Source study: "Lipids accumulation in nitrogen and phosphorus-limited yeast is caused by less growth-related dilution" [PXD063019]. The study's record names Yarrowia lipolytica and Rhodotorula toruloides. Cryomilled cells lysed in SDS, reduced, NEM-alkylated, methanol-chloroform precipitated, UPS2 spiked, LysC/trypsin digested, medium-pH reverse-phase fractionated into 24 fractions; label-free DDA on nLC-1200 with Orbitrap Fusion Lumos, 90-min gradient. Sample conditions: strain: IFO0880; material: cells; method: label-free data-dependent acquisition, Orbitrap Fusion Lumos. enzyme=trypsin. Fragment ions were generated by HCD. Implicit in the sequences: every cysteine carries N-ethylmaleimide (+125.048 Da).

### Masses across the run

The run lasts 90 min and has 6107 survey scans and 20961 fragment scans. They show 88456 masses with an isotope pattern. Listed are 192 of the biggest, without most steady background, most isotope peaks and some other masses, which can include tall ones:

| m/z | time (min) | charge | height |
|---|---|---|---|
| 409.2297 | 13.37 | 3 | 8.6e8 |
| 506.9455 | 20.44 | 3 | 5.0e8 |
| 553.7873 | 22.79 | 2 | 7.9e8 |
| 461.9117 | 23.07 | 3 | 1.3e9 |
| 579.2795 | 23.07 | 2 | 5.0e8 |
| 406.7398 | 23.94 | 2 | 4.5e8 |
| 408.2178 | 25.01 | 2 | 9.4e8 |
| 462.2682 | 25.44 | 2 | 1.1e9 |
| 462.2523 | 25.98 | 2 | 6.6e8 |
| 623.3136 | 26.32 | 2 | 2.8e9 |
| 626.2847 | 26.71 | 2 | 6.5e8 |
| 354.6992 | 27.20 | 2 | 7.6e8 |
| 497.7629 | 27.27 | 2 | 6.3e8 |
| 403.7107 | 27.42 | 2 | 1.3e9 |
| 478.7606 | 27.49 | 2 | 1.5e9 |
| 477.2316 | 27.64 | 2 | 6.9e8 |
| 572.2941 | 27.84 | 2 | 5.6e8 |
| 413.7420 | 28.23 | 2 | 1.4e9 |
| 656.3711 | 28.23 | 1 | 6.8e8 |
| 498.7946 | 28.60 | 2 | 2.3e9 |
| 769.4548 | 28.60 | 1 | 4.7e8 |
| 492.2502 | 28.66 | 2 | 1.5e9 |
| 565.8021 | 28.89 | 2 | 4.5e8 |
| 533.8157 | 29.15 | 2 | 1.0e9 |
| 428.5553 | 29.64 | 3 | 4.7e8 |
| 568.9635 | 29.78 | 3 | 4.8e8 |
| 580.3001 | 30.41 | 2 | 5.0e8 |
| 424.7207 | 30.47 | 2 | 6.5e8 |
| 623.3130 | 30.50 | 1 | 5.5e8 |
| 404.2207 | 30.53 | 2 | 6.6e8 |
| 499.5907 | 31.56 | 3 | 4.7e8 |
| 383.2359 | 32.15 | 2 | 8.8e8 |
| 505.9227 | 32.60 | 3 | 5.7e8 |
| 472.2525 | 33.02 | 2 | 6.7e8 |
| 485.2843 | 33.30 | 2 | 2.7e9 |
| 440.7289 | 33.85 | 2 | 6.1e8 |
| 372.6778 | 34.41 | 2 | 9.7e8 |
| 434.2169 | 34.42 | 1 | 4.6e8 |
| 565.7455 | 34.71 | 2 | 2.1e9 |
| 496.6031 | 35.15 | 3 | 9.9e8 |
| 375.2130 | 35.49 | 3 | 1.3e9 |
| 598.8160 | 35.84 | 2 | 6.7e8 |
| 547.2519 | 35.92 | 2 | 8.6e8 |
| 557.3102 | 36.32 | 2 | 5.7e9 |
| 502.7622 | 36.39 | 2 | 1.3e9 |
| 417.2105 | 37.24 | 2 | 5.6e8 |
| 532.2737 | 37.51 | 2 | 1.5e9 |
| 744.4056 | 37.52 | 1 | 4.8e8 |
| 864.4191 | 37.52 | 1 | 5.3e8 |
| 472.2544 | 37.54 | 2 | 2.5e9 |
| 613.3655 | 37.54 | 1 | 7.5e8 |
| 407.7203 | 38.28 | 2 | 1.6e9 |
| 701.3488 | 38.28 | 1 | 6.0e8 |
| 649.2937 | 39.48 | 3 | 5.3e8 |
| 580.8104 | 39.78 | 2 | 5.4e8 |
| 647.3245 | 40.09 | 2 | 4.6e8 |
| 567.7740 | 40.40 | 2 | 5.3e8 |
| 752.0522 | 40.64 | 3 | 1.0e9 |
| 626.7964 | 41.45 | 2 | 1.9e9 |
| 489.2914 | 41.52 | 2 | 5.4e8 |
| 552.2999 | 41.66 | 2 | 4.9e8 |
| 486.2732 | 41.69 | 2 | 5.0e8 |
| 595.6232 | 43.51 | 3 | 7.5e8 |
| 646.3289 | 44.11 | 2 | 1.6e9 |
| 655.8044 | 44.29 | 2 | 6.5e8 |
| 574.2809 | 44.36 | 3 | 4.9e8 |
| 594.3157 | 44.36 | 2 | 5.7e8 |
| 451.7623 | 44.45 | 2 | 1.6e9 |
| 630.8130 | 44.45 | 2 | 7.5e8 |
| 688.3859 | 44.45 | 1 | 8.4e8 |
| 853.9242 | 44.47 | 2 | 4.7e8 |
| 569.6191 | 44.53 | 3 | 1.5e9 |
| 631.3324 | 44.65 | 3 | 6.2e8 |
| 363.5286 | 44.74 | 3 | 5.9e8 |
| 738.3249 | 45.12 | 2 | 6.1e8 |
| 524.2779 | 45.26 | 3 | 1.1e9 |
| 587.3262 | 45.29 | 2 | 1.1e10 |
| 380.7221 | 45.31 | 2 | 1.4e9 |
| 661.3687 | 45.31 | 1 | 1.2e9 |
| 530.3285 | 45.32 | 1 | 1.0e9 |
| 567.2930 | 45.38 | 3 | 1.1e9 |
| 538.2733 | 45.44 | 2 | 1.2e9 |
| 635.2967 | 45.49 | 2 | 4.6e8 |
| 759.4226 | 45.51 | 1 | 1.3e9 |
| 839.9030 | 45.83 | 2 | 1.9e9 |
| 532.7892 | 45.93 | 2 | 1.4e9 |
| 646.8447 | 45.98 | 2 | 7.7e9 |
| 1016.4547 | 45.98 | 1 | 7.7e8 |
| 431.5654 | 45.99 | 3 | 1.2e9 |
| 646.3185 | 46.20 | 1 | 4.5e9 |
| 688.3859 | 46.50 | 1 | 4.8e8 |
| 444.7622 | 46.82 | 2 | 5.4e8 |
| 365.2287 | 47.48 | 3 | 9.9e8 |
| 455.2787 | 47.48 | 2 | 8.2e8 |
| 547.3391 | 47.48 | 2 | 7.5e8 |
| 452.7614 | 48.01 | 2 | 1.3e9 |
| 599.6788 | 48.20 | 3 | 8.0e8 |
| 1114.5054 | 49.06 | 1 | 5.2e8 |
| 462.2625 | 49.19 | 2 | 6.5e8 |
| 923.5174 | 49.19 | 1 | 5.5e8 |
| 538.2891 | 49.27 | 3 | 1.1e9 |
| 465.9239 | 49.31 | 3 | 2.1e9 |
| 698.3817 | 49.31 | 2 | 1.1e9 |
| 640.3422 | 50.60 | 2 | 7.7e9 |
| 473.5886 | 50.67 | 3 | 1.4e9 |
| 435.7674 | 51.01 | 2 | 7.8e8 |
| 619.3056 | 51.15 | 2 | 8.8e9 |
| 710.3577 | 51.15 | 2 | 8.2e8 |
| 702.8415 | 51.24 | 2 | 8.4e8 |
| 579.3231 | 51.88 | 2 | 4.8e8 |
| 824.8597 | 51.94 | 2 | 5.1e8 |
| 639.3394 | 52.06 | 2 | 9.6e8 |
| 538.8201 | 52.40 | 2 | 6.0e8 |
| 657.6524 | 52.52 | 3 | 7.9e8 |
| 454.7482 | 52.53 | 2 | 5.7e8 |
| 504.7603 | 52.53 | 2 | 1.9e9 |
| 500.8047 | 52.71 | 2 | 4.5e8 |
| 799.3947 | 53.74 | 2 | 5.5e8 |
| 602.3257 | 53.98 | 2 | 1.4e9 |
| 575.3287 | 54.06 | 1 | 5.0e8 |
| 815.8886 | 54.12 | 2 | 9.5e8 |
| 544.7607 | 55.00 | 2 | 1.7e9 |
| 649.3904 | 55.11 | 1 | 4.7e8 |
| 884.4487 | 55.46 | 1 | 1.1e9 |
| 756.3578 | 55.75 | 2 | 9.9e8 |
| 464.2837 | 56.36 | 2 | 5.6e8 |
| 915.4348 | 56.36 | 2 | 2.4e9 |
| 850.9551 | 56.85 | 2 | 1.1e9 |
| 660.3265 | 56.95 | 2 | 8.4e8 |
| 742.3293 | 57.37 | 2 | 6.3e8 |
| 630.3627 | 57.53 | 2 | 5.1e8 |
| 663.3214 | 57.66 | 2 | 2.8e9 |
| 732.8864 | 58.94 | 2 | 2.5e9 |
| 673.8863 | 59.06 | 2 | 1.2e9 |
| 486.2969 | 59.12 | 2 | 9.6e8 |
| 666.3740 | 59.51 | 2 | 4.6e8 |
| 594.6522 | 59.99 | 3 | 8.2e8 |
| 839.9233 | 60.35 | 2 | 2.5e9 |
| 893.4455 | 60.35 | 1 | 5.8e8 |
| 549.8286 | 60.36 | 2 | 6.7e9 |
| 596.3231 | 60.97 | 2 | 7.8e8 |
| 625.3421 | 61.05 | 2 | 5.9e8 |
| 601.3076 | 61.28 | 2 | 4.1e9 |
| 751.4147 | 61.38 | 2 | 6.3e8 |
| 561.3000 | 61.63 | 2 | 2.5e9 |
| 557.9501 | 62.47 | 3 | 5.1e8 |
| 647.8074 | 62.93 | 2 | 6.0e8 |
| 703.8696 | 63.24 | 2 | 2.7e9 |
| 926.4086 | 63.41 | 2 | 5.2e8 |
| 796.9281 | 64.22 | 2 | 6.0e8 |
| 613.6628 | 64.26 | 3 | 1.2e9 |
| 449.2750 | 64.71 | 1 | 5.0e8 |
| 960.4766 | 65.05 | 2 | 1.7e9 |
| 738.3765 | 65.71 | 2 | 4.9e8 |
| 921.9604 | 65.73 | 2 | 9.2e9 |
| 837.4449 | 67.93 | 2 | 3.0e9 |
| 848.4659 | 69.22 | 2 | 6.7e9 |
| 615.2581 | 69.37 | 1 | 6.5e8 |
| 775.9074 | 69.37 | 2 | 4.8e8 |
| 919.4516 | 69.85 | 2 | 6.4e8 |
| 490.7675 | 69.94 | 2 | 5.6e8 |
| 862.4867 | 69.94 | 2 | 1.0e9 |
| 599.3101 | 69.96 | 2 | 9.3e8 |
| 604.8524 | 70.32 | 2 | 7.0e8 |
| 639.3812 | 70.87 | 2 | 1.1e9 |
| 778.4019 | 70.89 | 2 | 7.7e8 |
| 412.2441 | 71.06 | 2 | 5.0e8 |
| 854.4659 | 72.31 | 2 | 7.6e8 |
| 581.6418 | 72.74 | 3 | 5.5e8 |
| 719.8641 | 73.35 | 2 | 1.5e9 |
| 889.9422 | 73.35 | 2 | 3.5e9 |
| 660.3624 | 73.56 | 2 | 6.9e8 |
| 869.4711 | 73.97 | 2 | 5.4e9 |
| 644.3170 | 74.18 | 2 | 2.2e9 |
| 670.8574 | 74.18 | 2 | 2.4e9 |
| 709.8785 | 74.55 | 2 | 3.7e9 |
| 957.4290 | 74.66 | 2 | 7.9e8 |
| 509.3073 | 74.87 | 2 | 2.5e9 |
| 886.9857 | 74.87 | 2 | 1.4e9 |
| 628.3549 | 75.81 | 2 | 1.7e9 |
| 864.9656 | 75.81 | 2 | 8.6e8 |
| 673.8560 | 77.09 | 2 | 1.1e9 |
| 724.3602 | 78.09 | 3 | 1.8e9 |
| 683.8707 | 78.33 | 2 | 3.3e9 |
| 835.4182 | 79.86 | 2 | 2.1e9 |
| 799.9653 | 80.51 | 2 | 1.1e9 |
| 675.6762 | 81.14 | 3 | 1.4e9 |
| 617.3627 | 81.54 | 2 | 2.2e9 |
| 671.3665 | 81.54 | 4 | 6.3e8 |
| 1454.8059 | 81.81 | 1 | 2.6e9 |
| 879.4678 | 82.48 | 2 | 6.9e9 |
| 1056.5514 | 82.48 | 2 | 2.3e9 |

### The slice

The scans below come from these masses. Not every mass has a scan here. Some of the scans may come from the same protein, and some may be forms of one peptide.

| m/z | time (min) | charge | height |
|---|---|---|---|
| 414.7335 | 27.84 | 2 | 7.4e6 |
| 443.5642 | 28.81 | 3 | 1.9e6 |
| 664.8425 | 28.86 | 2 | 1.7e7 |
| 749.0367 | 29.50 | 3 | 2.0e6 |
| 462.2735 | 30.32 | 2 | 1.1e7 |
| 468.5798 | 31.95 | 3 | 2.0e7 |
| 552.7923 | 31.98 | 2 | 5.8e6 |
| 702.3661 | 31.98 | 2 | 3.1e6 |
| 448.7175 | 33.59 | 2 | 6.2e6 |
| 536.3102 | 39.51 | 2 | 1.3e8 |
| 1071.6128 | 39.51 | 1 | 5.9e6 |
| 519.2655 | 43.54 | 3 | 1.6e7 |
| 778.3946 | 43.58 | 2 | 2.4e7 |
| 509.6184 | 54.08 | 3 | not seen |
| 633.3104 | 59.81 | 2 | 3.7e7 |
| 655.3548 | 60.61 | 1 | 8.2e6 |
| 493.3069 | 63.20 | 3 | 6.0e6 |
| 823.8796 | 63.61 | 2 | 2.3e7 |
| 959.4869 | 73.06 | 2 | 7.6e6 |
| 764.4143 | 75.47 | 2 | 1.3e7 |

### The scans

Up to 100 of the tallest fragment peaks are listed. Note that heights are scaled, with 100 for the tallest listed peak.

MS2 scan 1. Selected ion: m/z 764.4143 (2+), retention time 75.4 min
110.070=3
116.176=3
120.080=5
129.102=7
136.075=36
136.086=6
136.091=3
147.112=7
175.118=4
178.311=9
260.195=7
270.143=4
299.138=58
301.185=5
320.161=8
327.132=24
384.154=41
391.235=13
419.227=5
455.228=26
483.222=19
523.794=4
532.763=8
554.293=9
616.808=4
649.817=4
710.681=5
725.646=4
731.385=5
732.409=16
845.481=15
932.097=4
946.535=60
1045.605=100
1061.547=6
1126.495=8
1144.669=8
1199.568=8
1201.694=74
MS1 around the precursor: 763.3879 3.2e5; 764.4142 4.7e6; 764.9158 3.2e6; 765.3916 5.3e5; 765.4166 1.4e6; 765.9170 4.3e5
Putative peptide: YYGVVTLNQVMLK
Estimated probability: 0.99
Source protein: CBF/Mak21 family-domain containing protein (AAT19DRAFT_12600, A0A2T0AGQ8)
Identified fragments: 129.10 [y_1-18], 136.08 [immonium Y], 147.11 [y_1], 260.20 [y_2], 299.14 [a_2], 320.16 [int. YGV], 327.13 [b_2], 384.15 [b_3], 391.24 [y_3], 419.23 [int. YGVV], 455.23 [a_4], 483.22 [b_4], 732.41 [y_6], 845.48 [y_7], 946.54 [y_8], 1045.61 [y_9], 1144.67 [y_10], 1201.69 [y_11]

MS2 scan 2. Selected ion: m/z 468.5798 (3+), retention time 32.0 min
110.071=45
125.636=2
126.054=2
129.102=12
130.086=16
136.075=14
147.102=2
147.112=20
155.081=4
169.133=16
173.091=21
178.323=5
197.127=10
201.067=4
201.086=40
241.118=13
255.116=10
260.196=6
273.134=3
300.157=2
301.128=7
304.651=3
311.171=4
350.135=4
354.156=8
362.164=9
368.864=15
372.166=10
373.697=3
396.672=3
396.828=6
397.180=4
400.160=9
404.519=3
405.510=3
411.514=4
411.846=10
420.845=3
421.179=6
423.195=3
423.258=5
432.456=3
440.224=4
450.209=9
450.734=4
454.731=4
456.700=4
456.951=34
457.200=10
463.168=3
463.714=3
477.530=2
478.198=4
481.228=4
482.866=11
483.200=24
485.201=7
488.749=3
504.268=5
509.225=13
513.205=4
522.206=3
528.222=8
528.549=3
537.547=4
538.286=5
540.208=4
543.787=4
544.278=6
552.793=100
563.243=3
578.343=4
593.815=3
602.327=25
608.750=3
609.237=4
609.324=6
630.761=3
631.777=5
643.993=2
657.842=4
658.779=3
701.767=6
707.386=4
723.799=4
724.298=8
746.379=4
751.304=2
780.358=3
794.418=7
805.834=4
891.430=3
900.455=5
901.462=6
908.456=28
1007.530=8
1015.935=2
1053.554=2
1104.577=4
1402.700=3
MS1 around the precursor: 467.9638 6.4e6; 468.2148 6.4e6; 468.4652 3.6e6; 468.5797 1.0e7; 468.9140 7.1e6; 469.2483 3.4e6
Putative peptide: AEVPVNSEQFRK
Estimated probability: 0.99
Source protein: CBF/Mak21 family-domain containing protein (AAT19DRAFT_12600, A0A2T0AGQ8)
Identified fragments: 129.10 [y_1-18], 130.09 [y_1-17], 147.11 [y_1], 173.09 [a_2], 201.09 [b_2], 300.16 [b_3], 311.17 [int. PVN], 368.86 [y_9^3], 454.73 [y_7^2], 504.27 [y_8^2], 543.79 [y_9-18^2], 544.28 [y_9-17^2], 552.79 [y_9^2], 578.34 [y_4], 593.82 [y_10-17^2], 602.33 [y_10^2], 657.84 [y_11-18^2], 707.39 [y_5], 794.42 [y_6], 891.43 [y_7-17], 908.46 [y_7], 1007.53 [y_8], 1104.58 [y_9]

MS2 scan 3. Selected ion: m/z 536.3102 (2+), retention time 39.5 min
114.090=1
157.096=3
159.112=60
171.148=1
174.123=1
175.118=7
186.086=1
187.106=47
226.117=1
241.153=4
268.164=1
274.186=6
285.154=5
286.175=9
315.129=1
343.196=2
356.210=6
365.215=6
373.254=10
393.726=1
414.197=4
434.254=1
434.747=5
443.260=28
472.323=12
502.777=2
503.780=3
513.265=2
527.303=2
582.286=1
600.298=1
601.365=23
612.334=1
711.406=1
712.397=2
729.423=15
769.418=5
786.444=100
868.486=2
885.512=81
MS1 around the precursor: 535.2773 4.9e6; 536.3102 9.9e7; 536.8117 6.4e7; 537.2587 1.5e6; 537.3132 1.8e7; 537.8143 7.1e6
Putative peptide: SVVGQEVVVR
Estimated probability: 0.99
Source protein: U6 snRNA-associated Sm-like protein LSm6 (Rt10032_c12g4757, A0A511KK38)
Identified fragments: 157.10 [int. VG], 159.11 [a_2], 175.12 [y_1], 186.09 [int. GQ], 187.11 [b_2], 268.16 [b_3-18], 274.19 [y_2], 285.15 [int. VGQ], 286.18 [b_3], 315.13 [int. GQE], 343.20 [b_4], 356.21 [y_6-18^2], 365.22 [y_6^2], 373.25 [y_3], 393.73 [y_7^2], 414.20 [int. VGQE], 434.25 [y_8-18^2], 434.75 [y_8-17^2], 443.26 [y_8^2], 472.32 [y_4], 527.30 [p-18^2], 582.29 [b_6-18], 600.30 [b_6], 601.37 [y_5], 711.41 [y_6-18], 712.40 [y_6-17], 729.42 [y_6], 769.42 [y_7-17], 786.44 [y_7], 868.49 [y_8-17], 885.51 [y_8]

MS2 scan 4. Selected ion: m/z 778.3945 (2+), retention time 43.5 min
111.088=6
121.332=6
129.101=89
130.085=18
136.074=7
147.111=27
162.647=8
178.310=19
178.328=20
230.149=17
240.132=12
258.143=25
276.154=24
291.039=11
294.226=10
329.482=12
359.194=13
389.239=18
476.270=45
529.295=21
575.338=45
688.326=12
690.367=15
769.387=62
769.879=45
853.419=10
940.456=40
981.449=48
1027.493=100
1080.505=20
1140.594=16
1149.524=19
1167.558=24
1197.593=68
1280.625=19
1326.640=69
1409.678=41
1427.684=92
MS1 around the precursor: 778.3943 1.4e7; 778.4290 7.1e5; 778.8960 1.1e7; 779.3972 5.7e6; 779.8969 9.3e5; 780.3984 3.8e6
Putative peptide: KTEGLSSYDVSLEK
Estimated probability: 0.99
Source protein: RHTO0S05e09494g1_1 (RHTO0S_05e09494g, A0A061AUU8)
Identified fragments: 129.10 [y_1-18], 130.09 [y_1-17], 136.07 [immonium Y], 147.11 [y_1], 230.15 [b_2], 258.14 [y_2-18], 276.15 [y_2], 359.19 [b_3], 389.24 [y_3], 476.27 [y_4], 529.30 [b_5], 575.34 [y_5], 690.37 [y_6], 769.39 [p-18^2], 769.88 [p-17^2], 853.42 [y_7], 940.46 [y_8], 981.45 [b_9], 1027.49 [y_9], 1080.51 [b_10], 1149.52 [b_11-18], 1167.56 [b_11], 1197.59 [y_11], 1280.63 [b_12], 1326.64 [y_12], 1409.68 [b_13], 1427.68 [y_13]

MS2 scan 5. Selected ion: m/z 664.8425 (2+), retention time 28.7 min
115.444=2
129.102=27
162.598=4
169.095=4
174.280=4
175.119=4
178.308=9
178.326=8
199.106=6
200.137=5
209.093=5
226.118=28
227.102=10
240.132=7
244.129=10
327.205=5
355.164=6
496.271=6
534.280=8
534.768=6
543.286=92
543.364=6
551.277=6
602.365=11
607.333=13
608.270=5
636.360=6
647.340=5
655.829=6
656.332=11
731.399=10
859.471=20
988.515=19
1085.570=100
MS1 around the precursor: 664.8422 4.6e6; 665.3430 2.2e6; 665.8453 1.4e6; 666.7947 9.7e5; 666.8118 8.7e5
Putative peptide: DKPEQESNILR
Estimated probability: 0.99
Source protein: CBF/Mak21 family-domain containing protein (AAT19DRAFT_12600, A0A2T0AGQ8)
Identified fragments: 175.12 [y_1], 226.12 [b_2-18], 227.10 [b_2-17], 244.13 [b_2], 355.16 [b_6-18^2], 534.28 [y_9-18^2], 534.77 [y_9-17^2], 543.29 [y_9^2], 602.37 [y_5], 607.33 [y_10^2], 655.83 [p-18^2], 656.33 [p-17^2], 731.40 [y_6], 859.47 [y_7], 988.52 [y_8], 1085.57 [y_9]

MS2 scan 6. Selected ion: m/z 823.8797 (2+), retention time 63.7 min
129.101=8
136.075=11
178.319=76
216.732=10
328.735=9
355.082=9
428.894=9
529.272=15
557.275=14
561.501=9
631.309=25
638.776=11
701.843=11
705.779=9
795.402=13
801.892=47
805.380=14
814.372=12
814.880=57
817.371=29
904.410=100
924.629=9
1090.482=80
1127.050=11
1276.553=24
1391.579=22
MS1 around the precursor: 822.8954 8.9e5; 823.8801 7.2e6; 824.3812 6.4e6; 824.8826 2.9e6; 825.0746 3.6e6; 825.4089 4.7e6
Putative peptide: GVVDWWSGEGGGSPTR
Estimated probability: 0.90
Source protein: CBF/Mak21 family-domain containing protein (AAT19DRAFT_12600, A0A2T0AGQ8)
Identified fragments: 129.10 [a_2], 529.27 [a_5], 557.28 [b_5], 631.31 [y_7], 638.78 [y_12^2], 814.88 [p-18^2], 817.37 [y_9], 904.41 [y_10], 1090.48 [y_11], 1276.55 [y_12], 1391.58 [y_13]

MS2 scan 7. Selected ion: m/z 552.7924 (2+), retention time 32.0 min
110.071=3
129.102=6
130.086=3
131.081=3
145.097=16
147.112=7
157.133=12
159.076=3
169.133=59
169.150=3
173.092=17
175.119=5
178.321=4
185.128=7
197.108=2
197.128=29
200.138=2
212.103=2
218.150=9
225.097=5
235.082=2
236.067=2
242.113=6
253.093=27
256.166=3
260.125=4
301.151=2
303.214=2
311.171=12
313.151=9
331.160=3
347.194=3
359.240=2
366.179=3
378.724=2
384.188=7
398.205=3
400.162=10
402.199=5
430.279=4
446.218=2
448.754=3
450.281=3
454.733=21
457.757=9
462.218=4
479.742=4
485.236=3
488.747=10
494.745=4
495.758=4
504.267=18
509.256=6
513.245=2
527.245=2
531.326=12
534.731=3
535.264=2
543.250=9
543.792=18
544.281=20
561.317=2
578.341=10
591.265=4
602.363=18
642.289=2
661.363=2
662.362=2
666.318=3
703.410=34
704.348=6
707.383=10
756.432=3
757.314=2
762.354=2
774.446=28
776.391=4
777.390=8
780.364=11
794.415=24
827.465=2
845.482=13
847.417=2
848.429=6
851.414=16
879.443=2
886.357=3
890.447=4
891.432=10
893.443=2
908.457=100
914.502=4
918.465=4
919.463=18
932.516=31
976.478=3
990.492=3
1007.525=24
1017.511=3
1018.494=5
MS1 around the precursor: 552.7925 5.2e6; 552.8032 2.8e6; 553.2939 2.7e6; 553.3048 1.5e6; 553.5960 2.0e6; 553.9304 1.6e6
Compared with scan 2, the neutral mass is about 299.15 Da lighter. The two peak together, so the shorter may have broken off the longer in the ion source. Shared peaks include that scan's y_1, y_4, y_5, y_6, y_7, y_7^2, y_8 and y_8^2.
Putative peptide: PVNSEQFRK
Estimated probability: 0.99
Source protein: CBF/Mak21 family-domain containing protein (AAT19DRAFT_12600, A0A2T0AGQ8)
Identified fragments: 129.10 [y_1-18], 130.09 [y_1-17], 147.11 [y_1], 169.13 [a_2], 197.13 [b_2], 301.15 [int. VNS], 303.21 [y_2], 311.17 [b_3], 398.21 [b_4], 446.22 [y_7-17^2], 450.28 [y_3], 454.73 [y_7^2], 479.74 [b_8^2], 495.76 [y_8-17^2], 504.27 [y_8^2], 527.25 [b_5], 543.79 [p-18^2], 544.28 [p-17^2], 561.32 [y_4-17], 578.34 [y_4], 707.38 [y_5], 777.39 [y_6-17], 794.42 [y_6], 890.45 [y_7-18], 891.43 [y_7-17], 908.46 [y_7], 990.49 [y_8-17], 1007.53 [y_8]

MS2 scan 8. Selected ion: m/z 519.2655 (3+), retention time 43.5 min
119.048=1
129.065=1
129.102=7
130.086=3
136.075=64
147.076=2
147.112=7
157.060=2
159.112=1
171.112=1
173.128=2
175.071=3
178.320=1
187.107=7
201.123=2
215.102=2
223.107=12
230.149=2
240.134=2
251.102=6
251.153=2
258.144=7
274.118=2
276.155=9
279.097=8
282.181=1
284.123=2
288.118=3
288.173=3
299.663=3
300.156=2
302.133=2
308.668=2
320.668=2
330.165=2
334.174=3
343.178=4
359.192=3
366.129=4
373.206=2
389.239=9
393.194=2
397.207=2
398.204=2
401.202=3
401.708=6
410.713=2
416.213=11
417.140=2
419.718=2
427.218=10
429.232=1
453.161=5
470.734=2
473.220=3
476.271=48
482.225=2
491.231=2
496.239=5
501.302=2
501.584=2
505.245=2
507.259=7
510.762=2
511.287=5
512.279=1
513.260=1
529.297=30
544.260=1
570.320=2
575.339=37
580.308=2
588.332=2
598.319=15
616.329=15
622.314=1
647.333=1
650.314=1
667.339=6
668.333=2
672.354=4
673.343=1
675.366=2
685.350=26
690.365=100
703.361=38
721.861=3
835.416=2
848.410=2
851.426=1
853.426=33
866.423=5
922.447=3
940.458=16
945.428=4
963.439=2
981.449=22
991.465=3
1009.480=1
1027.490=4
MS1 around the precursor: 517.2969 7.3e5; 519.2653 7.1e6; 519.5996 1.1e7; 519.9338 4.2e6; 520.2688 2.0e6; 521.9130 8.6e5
Same neutral mass as scan 4, in a different charge state and at about the same time. Shared peaks include that scan's y_2, y_3, y_4, y_5, y_6, y_7, y_8 and y_9.
Putative peptide: KTEGLSSYDVSLEK
Estimated probability: 0.99
Source protein: RHTO0S05e09494g1_1 (RHTO0S_05e09494g, A0A061AUU8)
Identified fragments: 129.10 [y_1-18], 130.09 [y_1-17], 136.08 [immonium Y], 147.08 [int. SS-28], 147.11 [y_1], 157.06 [int. SS-18], 159.11 [int. VS-28], 171.11 [int. GL], 173.13 [int. LS-28], 175.07 [int. SS], 187.11 [int. VS], 201.12 [int. LS], 215.10 [int. DV], 223.11 [int. SY-28], 230.15 [b_2], 251.10 [int. SY], 258.14 [y_2-18], 276.16 [y_2], 279.10 [int. YD], 284.12 [int. DVS-18], 288.12 [int. TEG], 288.17 [y_5^2], 299.66 [b_6-18^2], 300.16 [b_6-17^2], 302.13 [int. DVS], 308.67 [b_6^2], 330.17 [int. SLE], 343.18 [b_7-18^2], 359.19 [b_3], 366.13 [int. SYD], 389.24 [y_3], 398.20 [b_4-18], 401.20 [int. TEGL], 416.21 [b_4], 427.22 [y_7^2], 429.23 [int. VSLE], 453.16 [int. SSYD], 470.73 [y_8^2], 476.27 [y_4], 482.23 [b_9-18^2], 491.23 [b_9^2], 501.30 [a_5], 505.25 [y_9-18^2], 511.29 [b_5-18], 513.26 [p-18^3], 529.30 [b_5], 575.34 [y_5], 588.33 [a_6], 598.32 [b_6-18], 616.33 [b_6], 672.35 [y_6-18], 673.34 [y_6-17], 675.37 [a_7], 685.35 [b_7-18], 690.37 [y_6], 703.36 [b_7], 835.42 [y_7-18], 848.41 [b_8-18], 853.43 [y_7], 866.42 [b_8], 922.45 [y_8-18], 940.46 [y_8], 963.44 [b_9-18], 981.45 [b_9], 1009.48 [y_9-18], 1027.49 [y_9]

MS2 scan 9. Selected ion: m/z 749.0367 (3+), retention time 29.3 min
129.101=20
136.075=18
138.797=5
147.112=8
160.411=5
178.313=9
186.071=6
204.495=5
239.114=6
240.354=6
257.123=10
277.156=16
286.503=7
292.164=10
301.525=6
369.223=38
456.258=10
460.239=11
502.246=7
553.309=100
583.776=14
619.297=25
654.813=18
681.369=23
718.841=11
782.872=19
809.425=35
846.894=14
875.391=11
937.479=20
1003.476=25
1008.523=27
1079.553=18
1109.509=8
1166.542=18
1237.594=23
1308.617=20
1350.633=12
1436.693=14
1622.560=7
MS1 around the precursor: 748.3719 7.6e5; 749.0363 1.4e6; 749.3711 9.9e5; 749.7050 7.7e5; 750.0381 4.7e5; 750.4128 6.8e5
Putative peptide: KYPPSTGSGGAYAAQQQPSPPR
Estimated probability: 0.90
Source protein: cAMP-dependent protein kinase (AAT19DRAFT_16605, A0A2T0A3U3)
Identified fragments: 136.08 [immonium Y], 257.12 [int. QQ], 277.16 [y_5^2], 292.16 [b_2], 369.22 [y_3], 456.26 [y_4], 460.24 [y_8-18^2], 502.25 [b_11^2], 553.31 [y_5], 583.78 [b_12^2], 619.30 [b_13^2], 654.81 [b_14^2], 681.37 [y_6], 718.84 [b_15^2], 782.87 [b_16^2], 809.43 [y_7], 846.89 [b_17^2], 937.48 [y_8], 1003.48 [b_11], 1008.52 [y_9], 1079.55 [y_10], 1166.54 [b_12], 1237.59 [b_13], 1308.62 [b_14], 1436.69 [b_15]

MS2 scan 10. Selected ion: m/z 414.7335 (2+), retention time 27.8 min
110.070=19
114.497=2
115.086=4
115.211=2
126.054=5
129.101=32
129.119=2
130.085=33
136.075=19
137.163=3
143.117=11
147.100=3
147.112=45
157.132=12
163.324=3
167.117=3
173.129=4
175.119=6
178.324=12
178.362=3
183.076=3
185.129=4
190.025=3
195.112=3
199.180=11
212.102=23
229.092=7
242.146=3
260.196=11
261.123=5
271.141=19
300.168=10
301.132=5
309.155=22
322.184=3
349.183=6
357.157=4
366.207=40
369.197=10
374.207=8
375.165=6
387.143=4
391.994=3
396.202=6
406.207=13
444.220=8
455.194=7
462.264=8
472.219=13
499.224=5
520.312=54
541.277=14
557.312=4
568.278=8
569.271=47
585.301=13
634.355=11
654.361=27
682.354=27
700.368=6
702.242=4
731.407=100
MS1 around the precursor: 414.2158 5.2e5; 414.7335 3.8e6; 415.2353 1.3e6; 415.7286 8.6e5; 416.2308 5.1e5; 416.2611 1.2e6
Putative peptide: PPNPYIK
Estimated probability: 0.99
Source protein: CBF/Mak21 family-domain containing protein (AAT19DRAFT_12600, A0A2T0AGQ8)
Identified fragments: 129.10 [y_1-18], 130.09 [y_1-17], 136.08 [immonium Y], 147.11 [y_1], 167.12 [a_2], 195.11 [b_2], 212.10 [int. PN], 260.20 [y_2], 261.12 [int. PY], 309.16 [b_3], 366.21 [y_6^2], 374.21 [int. PYI], 375.17 [int. NPY], 406.21 [b_4], 472.22 [int. PNPY], 520.31 [y_4], 541.28 [a_5], 569.27 [b_5], 585.30 [int. PNPYI], 634.36 [y_5], 654.36 [a_6], 682.35 [b_6], 731.41 [y_6]

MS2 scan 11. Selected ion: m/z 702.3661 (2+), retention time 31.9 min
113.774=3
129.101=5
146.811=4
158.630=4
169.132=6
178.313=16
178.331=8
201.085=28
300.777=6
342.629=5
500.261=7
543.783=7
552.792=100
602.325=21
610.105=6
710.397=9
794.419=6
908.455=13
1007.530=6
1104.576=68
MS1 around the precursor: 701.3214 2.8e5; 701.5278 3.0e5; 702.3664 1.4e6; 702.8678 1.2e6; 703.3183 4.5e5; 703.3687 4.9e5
The same neutral mass as scan 2, in a different charge state and at about the same time. The peaks in common include scan 2's b_2, y_6, y_7, y_8, y_9, y_9^2 and y_10^2.
Putative peptide: AEVPVNSEQFRK
Estimated probability: 0.90
Source protein: CBF/Mak21 family-domain containing protein (AAT19DRAFT_12600, A0A2T0AGQ8)
Identified fragments: 129.10 [y_1-18], 201.09 [b_2], 543.78 [y_9-18^2], 552.79 [y_9^2], 602.33 [y_10^2], 794.42 [y_6], 908.46 [y_7], 1007.53 [y_8], 1104.58 [y_9]

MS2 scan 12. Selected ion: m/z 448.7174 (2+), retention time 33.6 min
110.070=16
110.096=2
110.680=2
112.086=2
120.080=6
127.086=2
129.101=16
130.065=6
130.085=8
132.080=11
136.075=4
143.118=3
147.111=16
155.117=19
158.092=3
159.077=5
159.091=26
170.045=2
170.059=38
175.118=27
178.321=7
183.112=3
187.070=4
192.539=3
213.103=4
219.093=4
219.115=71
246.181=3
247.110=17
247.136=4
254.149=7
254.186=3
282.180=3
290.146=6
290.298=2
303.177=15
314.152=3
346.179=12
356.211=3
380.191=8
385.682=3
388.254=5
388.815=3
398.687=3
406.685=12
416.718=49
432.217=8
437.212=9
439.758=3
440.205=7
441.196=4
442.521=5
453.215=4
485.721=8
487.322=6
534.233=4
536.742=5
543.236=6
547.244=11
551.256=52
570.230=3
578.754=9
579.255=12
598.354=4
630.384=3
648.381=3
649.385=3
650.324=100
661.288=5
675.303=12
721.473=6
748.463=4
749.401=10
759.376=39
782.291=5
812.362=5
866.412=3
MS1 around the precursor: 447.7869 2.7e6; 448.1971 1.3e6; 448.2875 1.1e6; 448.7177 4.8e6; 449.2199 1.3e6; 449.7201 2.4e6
Putative peptide: M(+15.99)VVNFDR
Estimated probability: 0.99
Source protein: NAD-specific glutamate dehydrogenase (RHTO0S_09e04830g, A0A061B3U6)
Identified fragments: 112.09 [immonium R-17], 120.08 [immonium F], 158.09 [y_1-17], 175.12 [y_1], 183.11 [b_2-64], 219.12 [a_2], 247.11 [b_2], 282.18 [b_3-64], 290.15 [y_2], 346.18 [b_3], 416.72 [p-64^2], 437.21 [y_3], 440.21 [p-17^2], 534.23 [y_4-17], 551.26 [y_4], 650.32 [y_5], 749.40 [y_6]

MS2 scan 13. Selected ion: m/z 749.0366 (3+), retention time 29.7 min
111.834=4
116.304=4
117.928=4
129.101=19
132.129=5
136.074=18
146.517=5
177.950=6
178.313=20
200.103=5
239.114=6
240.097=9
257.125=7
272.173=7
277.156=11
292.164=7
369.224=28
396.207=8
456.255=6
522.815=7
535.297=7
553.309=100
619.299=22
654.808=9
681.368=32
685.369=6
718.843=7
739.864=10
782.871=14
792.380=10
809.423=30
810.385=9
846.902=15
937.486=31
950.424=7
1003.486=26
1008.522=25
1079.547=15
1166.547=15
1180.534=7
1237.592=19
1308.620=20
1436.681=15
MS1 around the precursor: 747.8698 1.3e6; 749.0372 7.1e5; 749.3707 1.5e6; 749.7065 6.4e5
The same precursor as scan 9 and at about the same time. Shared peaks include that scan's y_4, y_5, y_5^2, y_6, y_7, y_8, y_9 and y_10.
Putative peptide: KYPPSTGSGGAYAAQQQPSPPR
Estimated probability: 0.99
Source protein: cAMP-dependent protein kinase (AAT19DRAFT_16605, A0A2T0A3U3)
Identified fragments: 136.07 [immonium Y], 200.10 [int. AQ], 257.13 [int. QQ], 272.17 [y_2], 277.16 [y_5^2], 292.16 [b_2], 369.22 [y_3], 396.21 [y_7-18^2], 456.26 [y_4], 535.30 [y_5-18], 553.31 [y_5], 619.30 [b_13^2], 654.81 [b_14^2], 681.37 [y_6], 718.84 [b_15^2], 782.87 [b_16^2], 809.42 [y_7], 846.90 [b_17^2], 937.49 [y_8], 1003.49 [b_11], 1008.52 [y_9], 1079.55 [y_10], 1166.55 [b_12], 1237.59 [b_13], 1308.62 [b_14], 1436.68 [b_15]

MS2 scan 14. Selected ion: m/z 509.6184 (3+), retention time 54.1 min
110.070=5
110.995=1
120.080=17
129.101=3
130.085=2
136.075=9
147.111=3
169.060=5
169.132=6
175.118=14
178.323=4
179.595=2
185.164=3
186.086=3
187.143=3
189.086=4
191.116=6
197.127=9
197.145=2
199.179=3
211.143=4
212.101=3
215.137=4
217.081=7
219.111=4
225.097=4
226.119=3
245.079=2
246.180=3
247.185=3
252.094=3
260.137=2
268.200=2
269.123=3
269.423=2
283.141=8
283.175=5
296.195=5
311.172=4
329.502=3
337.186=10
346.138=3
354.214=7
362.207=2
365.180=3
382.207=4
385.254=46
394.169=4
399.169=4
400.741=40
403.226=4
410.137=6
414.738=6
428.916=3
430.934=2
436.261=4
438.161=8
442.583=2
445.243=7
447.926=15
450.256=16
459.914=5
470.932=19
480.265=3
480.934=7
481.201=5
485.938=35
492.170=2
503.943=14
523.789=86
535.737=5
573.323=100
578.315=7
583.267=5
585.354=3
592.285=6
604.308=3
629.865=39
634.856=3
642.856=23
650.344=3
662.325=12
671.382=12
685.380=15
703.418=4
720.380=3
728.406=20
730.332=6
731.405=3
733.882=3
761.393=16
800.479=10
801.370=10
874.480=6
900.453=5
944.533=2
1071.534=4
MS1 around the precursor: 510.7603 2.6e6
Putative peptide: ANT(-18.01)LVFATARDPIR
Estimated probability: 0.90
Source protein: Aflatoxin biosynthesis ketoreductase nor-1 (FGENESH: predicted gene_1.47, A0A0K3CAK8)
Identified fragments: 120.08 [immonium F], 169.06 [b_2-17], 169.13 [int. T(-18.01)L-28], 175.12 [y_1], 186.09 [b_2], 191.12 [int. FA-28], 197.13 [int. T(-18.01)L], 211.14 [int. PI], 219.11 [int. FA], 252.09 [b_3-17], 269.12 [b_3], 296.20 [int. T(-18.01)LV], 311.17 [int. NT(-18.01)L], 354.21 [a_4], 365.18 [b_4-17], 382.21 [b_4], 385.25 [y_3], 414.74 [y_7^2], 447.93 [y_12^3], 450.26 [y_8^2], 485.94 [y_13^3], 503.94 [p-17^3], 523.79 [y_9^2], 573.32 [y_10^2], 629.87 [y_11^2], 671.38 [y_12^2], 728.41 [y_13^2]

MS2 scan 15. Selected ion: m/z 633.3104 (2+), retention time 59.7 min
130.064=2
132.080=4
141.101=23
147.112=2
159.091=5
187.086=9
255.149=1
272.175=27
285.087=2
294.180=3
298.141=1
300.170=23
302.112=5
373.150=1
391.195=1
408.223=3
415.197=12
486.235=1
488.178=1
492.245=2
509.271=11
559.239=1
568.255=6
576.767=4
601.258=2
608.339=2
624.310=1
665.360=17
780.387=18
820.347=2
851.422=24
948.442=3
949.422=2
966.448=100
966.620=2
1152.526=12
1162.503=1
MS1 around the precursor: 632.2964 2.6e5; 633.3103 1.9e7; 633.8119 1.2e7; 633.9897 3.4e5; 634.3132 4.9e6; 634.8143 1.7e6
Putative peptide: LWDADGVTNFK
Estimated probability: 0.99
Source protein: NAD-specific glutamate dehydrogenase (RHTO0S_09e04830g, A0A061B3U6)
Identified fragments: 147.11 [y_1], 159.09 [immonium W], 272.18 [a_2], 294.18 [y_2], 300.17 [b_2], 302.11 [int. WD], 373.15 [int. WDA], 391.20 [y_3-17], 408.22 [y_3], 415.20 [b_3], 486.24 [b_4], 488.18 [int. WDAD], 492.25 [y_4-17], 509.27 [y_4], 568.26 [y_10-17^2], 576.77 [y_10^2], 601.26 [b_5], 608.34 [y_5], 624.31 [p-18^2], 665.36 [y_6], 780.39 [y_7], 851.42 [y_8], 948.44 [y_9-18], 949.42 [y_9-17], 966.45 [y_9], 1152.53 [y_10]

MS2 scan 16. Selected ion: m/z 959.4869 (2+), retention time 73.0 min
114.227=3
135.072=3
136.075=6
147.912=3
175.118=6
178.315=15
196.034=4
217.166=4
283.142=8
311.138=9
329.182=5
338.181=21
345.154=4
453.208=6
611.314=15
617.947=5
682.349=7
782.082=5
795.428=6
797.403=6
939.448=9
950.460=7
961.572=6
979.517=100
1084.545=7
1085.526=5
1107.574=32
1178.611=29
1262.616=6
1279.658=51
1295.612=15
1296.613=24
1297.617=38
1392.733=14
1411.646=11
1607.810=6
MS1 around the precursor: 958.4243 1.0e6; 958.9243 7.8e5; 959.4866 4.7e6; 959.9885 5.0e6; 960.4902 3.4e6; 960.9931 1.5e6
Putative peptide: YFSQLTAQPSLATFTSR
Estimated probability: 0.99
Source protein: Amidohydrolase-related domain-containing protein (AAT19DRAFT_10261, A0A2T0A0A3)
Identified fragments: 136.08 [immonium Y], 175.12 [y_1], 283.14 [a_2], 311.14 [b_2], 329.18 [int. SQL], 611.31 [y_5], 682.35 [y_6], 795.43 [y_7], 939.45 [b_8], 979.52 [y_9], 1107.57 [y_10], 1178.61 [y_11], 1279.66 [y_12], 1392.73 [y_13]

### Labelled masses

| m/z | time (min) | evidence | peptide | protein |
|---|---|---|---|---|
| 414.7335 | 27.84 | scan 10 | PPNPYIK | CBF/Mak21 family-domain containing protein (A0A2T0AGQ8) |
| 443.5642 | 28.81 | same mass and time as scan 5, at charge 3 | DKPEQESNILR | CBF/Mak21 family-domain containing protein (A0A2T0AGQ8) |
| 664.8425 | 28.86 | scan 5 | DKPEQESNILR | CBF/Mak21 family-domain containing protein (A0A2T0AGQ8) |
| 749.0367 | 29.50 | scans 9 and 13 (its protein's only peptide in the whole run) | KYPPSTGSGGAYAAQQQPSPPR | cAMP-dependent protein kinase (A0A2T0A3U3) (rests on one peptide) |
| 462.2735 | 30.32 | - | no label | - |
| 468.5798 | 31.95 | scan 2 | AEVPVNSEQFRK | CBF/Mak21 family-domain containing protein (A0A2T0AGQ8) |
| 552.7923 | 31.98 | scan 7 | PVNSEQFRK | CBF/Mak21 family-domain containing protein (A0A2T0AGQ8) |
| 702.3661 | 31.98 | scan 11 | AEVPVNSEQFRK | CBF/Mak21 family-domain containing protein (A0A2T0AGQ8) |
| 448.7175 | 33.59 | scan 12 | M(+15.99)VVNFDR | NAD-specific glutamate dehydrogenase (A0A061B3U6) |
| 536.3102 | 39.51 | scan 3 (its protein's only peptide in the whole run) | SVVGQEVVVR | U6 snRNA-associated Sm-like protein LSm6 (A0A511KK38) (rests on one peptide) |
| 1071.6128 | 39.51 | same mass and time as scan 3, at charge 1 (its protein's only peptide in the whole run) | SVVGQEVVVR | U6 snRNA-associated Sm-like protein LSm6 (A0A511KK38) (rests on one peptide) |
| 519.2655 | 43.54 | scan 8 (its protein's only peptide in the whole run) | KTEGLSSYDVSLEK | RHTO0S05e09494g1_1 (A0A061AUU8) (rests on one peptide) |
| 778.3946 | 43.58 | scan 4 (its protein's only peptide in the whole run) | KTEGLSSYDVSLEK | RHTO0S05e09494g1_1 (A0A061AUU8) (rests on one peptide) |
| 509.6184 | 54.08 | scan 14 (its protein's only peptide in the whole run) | ANT(-18.01)LVFATARDPIR | Aflatoxin biosynthesis ketoreductase nor-1 (A0A0K3CAK8) (rests on one peptide) |
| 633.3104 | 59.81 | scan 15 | LWDADGVTNFK | NAD-specific glutamate dehydrogenase (A0A061B3U6) |
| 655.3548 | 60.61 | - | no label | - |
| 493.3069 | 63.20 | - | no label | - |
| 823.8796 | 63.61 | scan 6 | GVVDWWSGEGGGSPTR | CBF/Mak21 family-domain containing protein (A0A2T0AGQ8) |
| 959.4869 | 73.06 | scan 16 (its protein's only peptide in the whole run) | YFSQLTAQPSLATFTSR | Amidohydrolase-related domain-containing protein (A0A2T0A0A3) (rests on one peptide) |
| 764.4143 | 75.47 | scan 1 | YYGVVTLNQVMLK | CBF/Mak21 family-domain containing protein (A0A2T0AGQ8) |

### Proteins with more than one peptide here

- Scans 1, 2, 5, 6, 7, 10 and 11: 6 peptides of CBF/Mak21 family-domain containing protein (AAT19DRAFT_12600, A0A2T0AGQ8). These scans cover residues 3-9, 335-350, 439-449, 542-554 and 910-921 of its 1161 residues.
- Scans 12 and 15: 2 peptides of NAD-specific glutamate dehydrogenase (RHTO0S_09e04830g, A0A061B3U6). These scans cover residues 765-771 and 833-843 of its 1043 residues.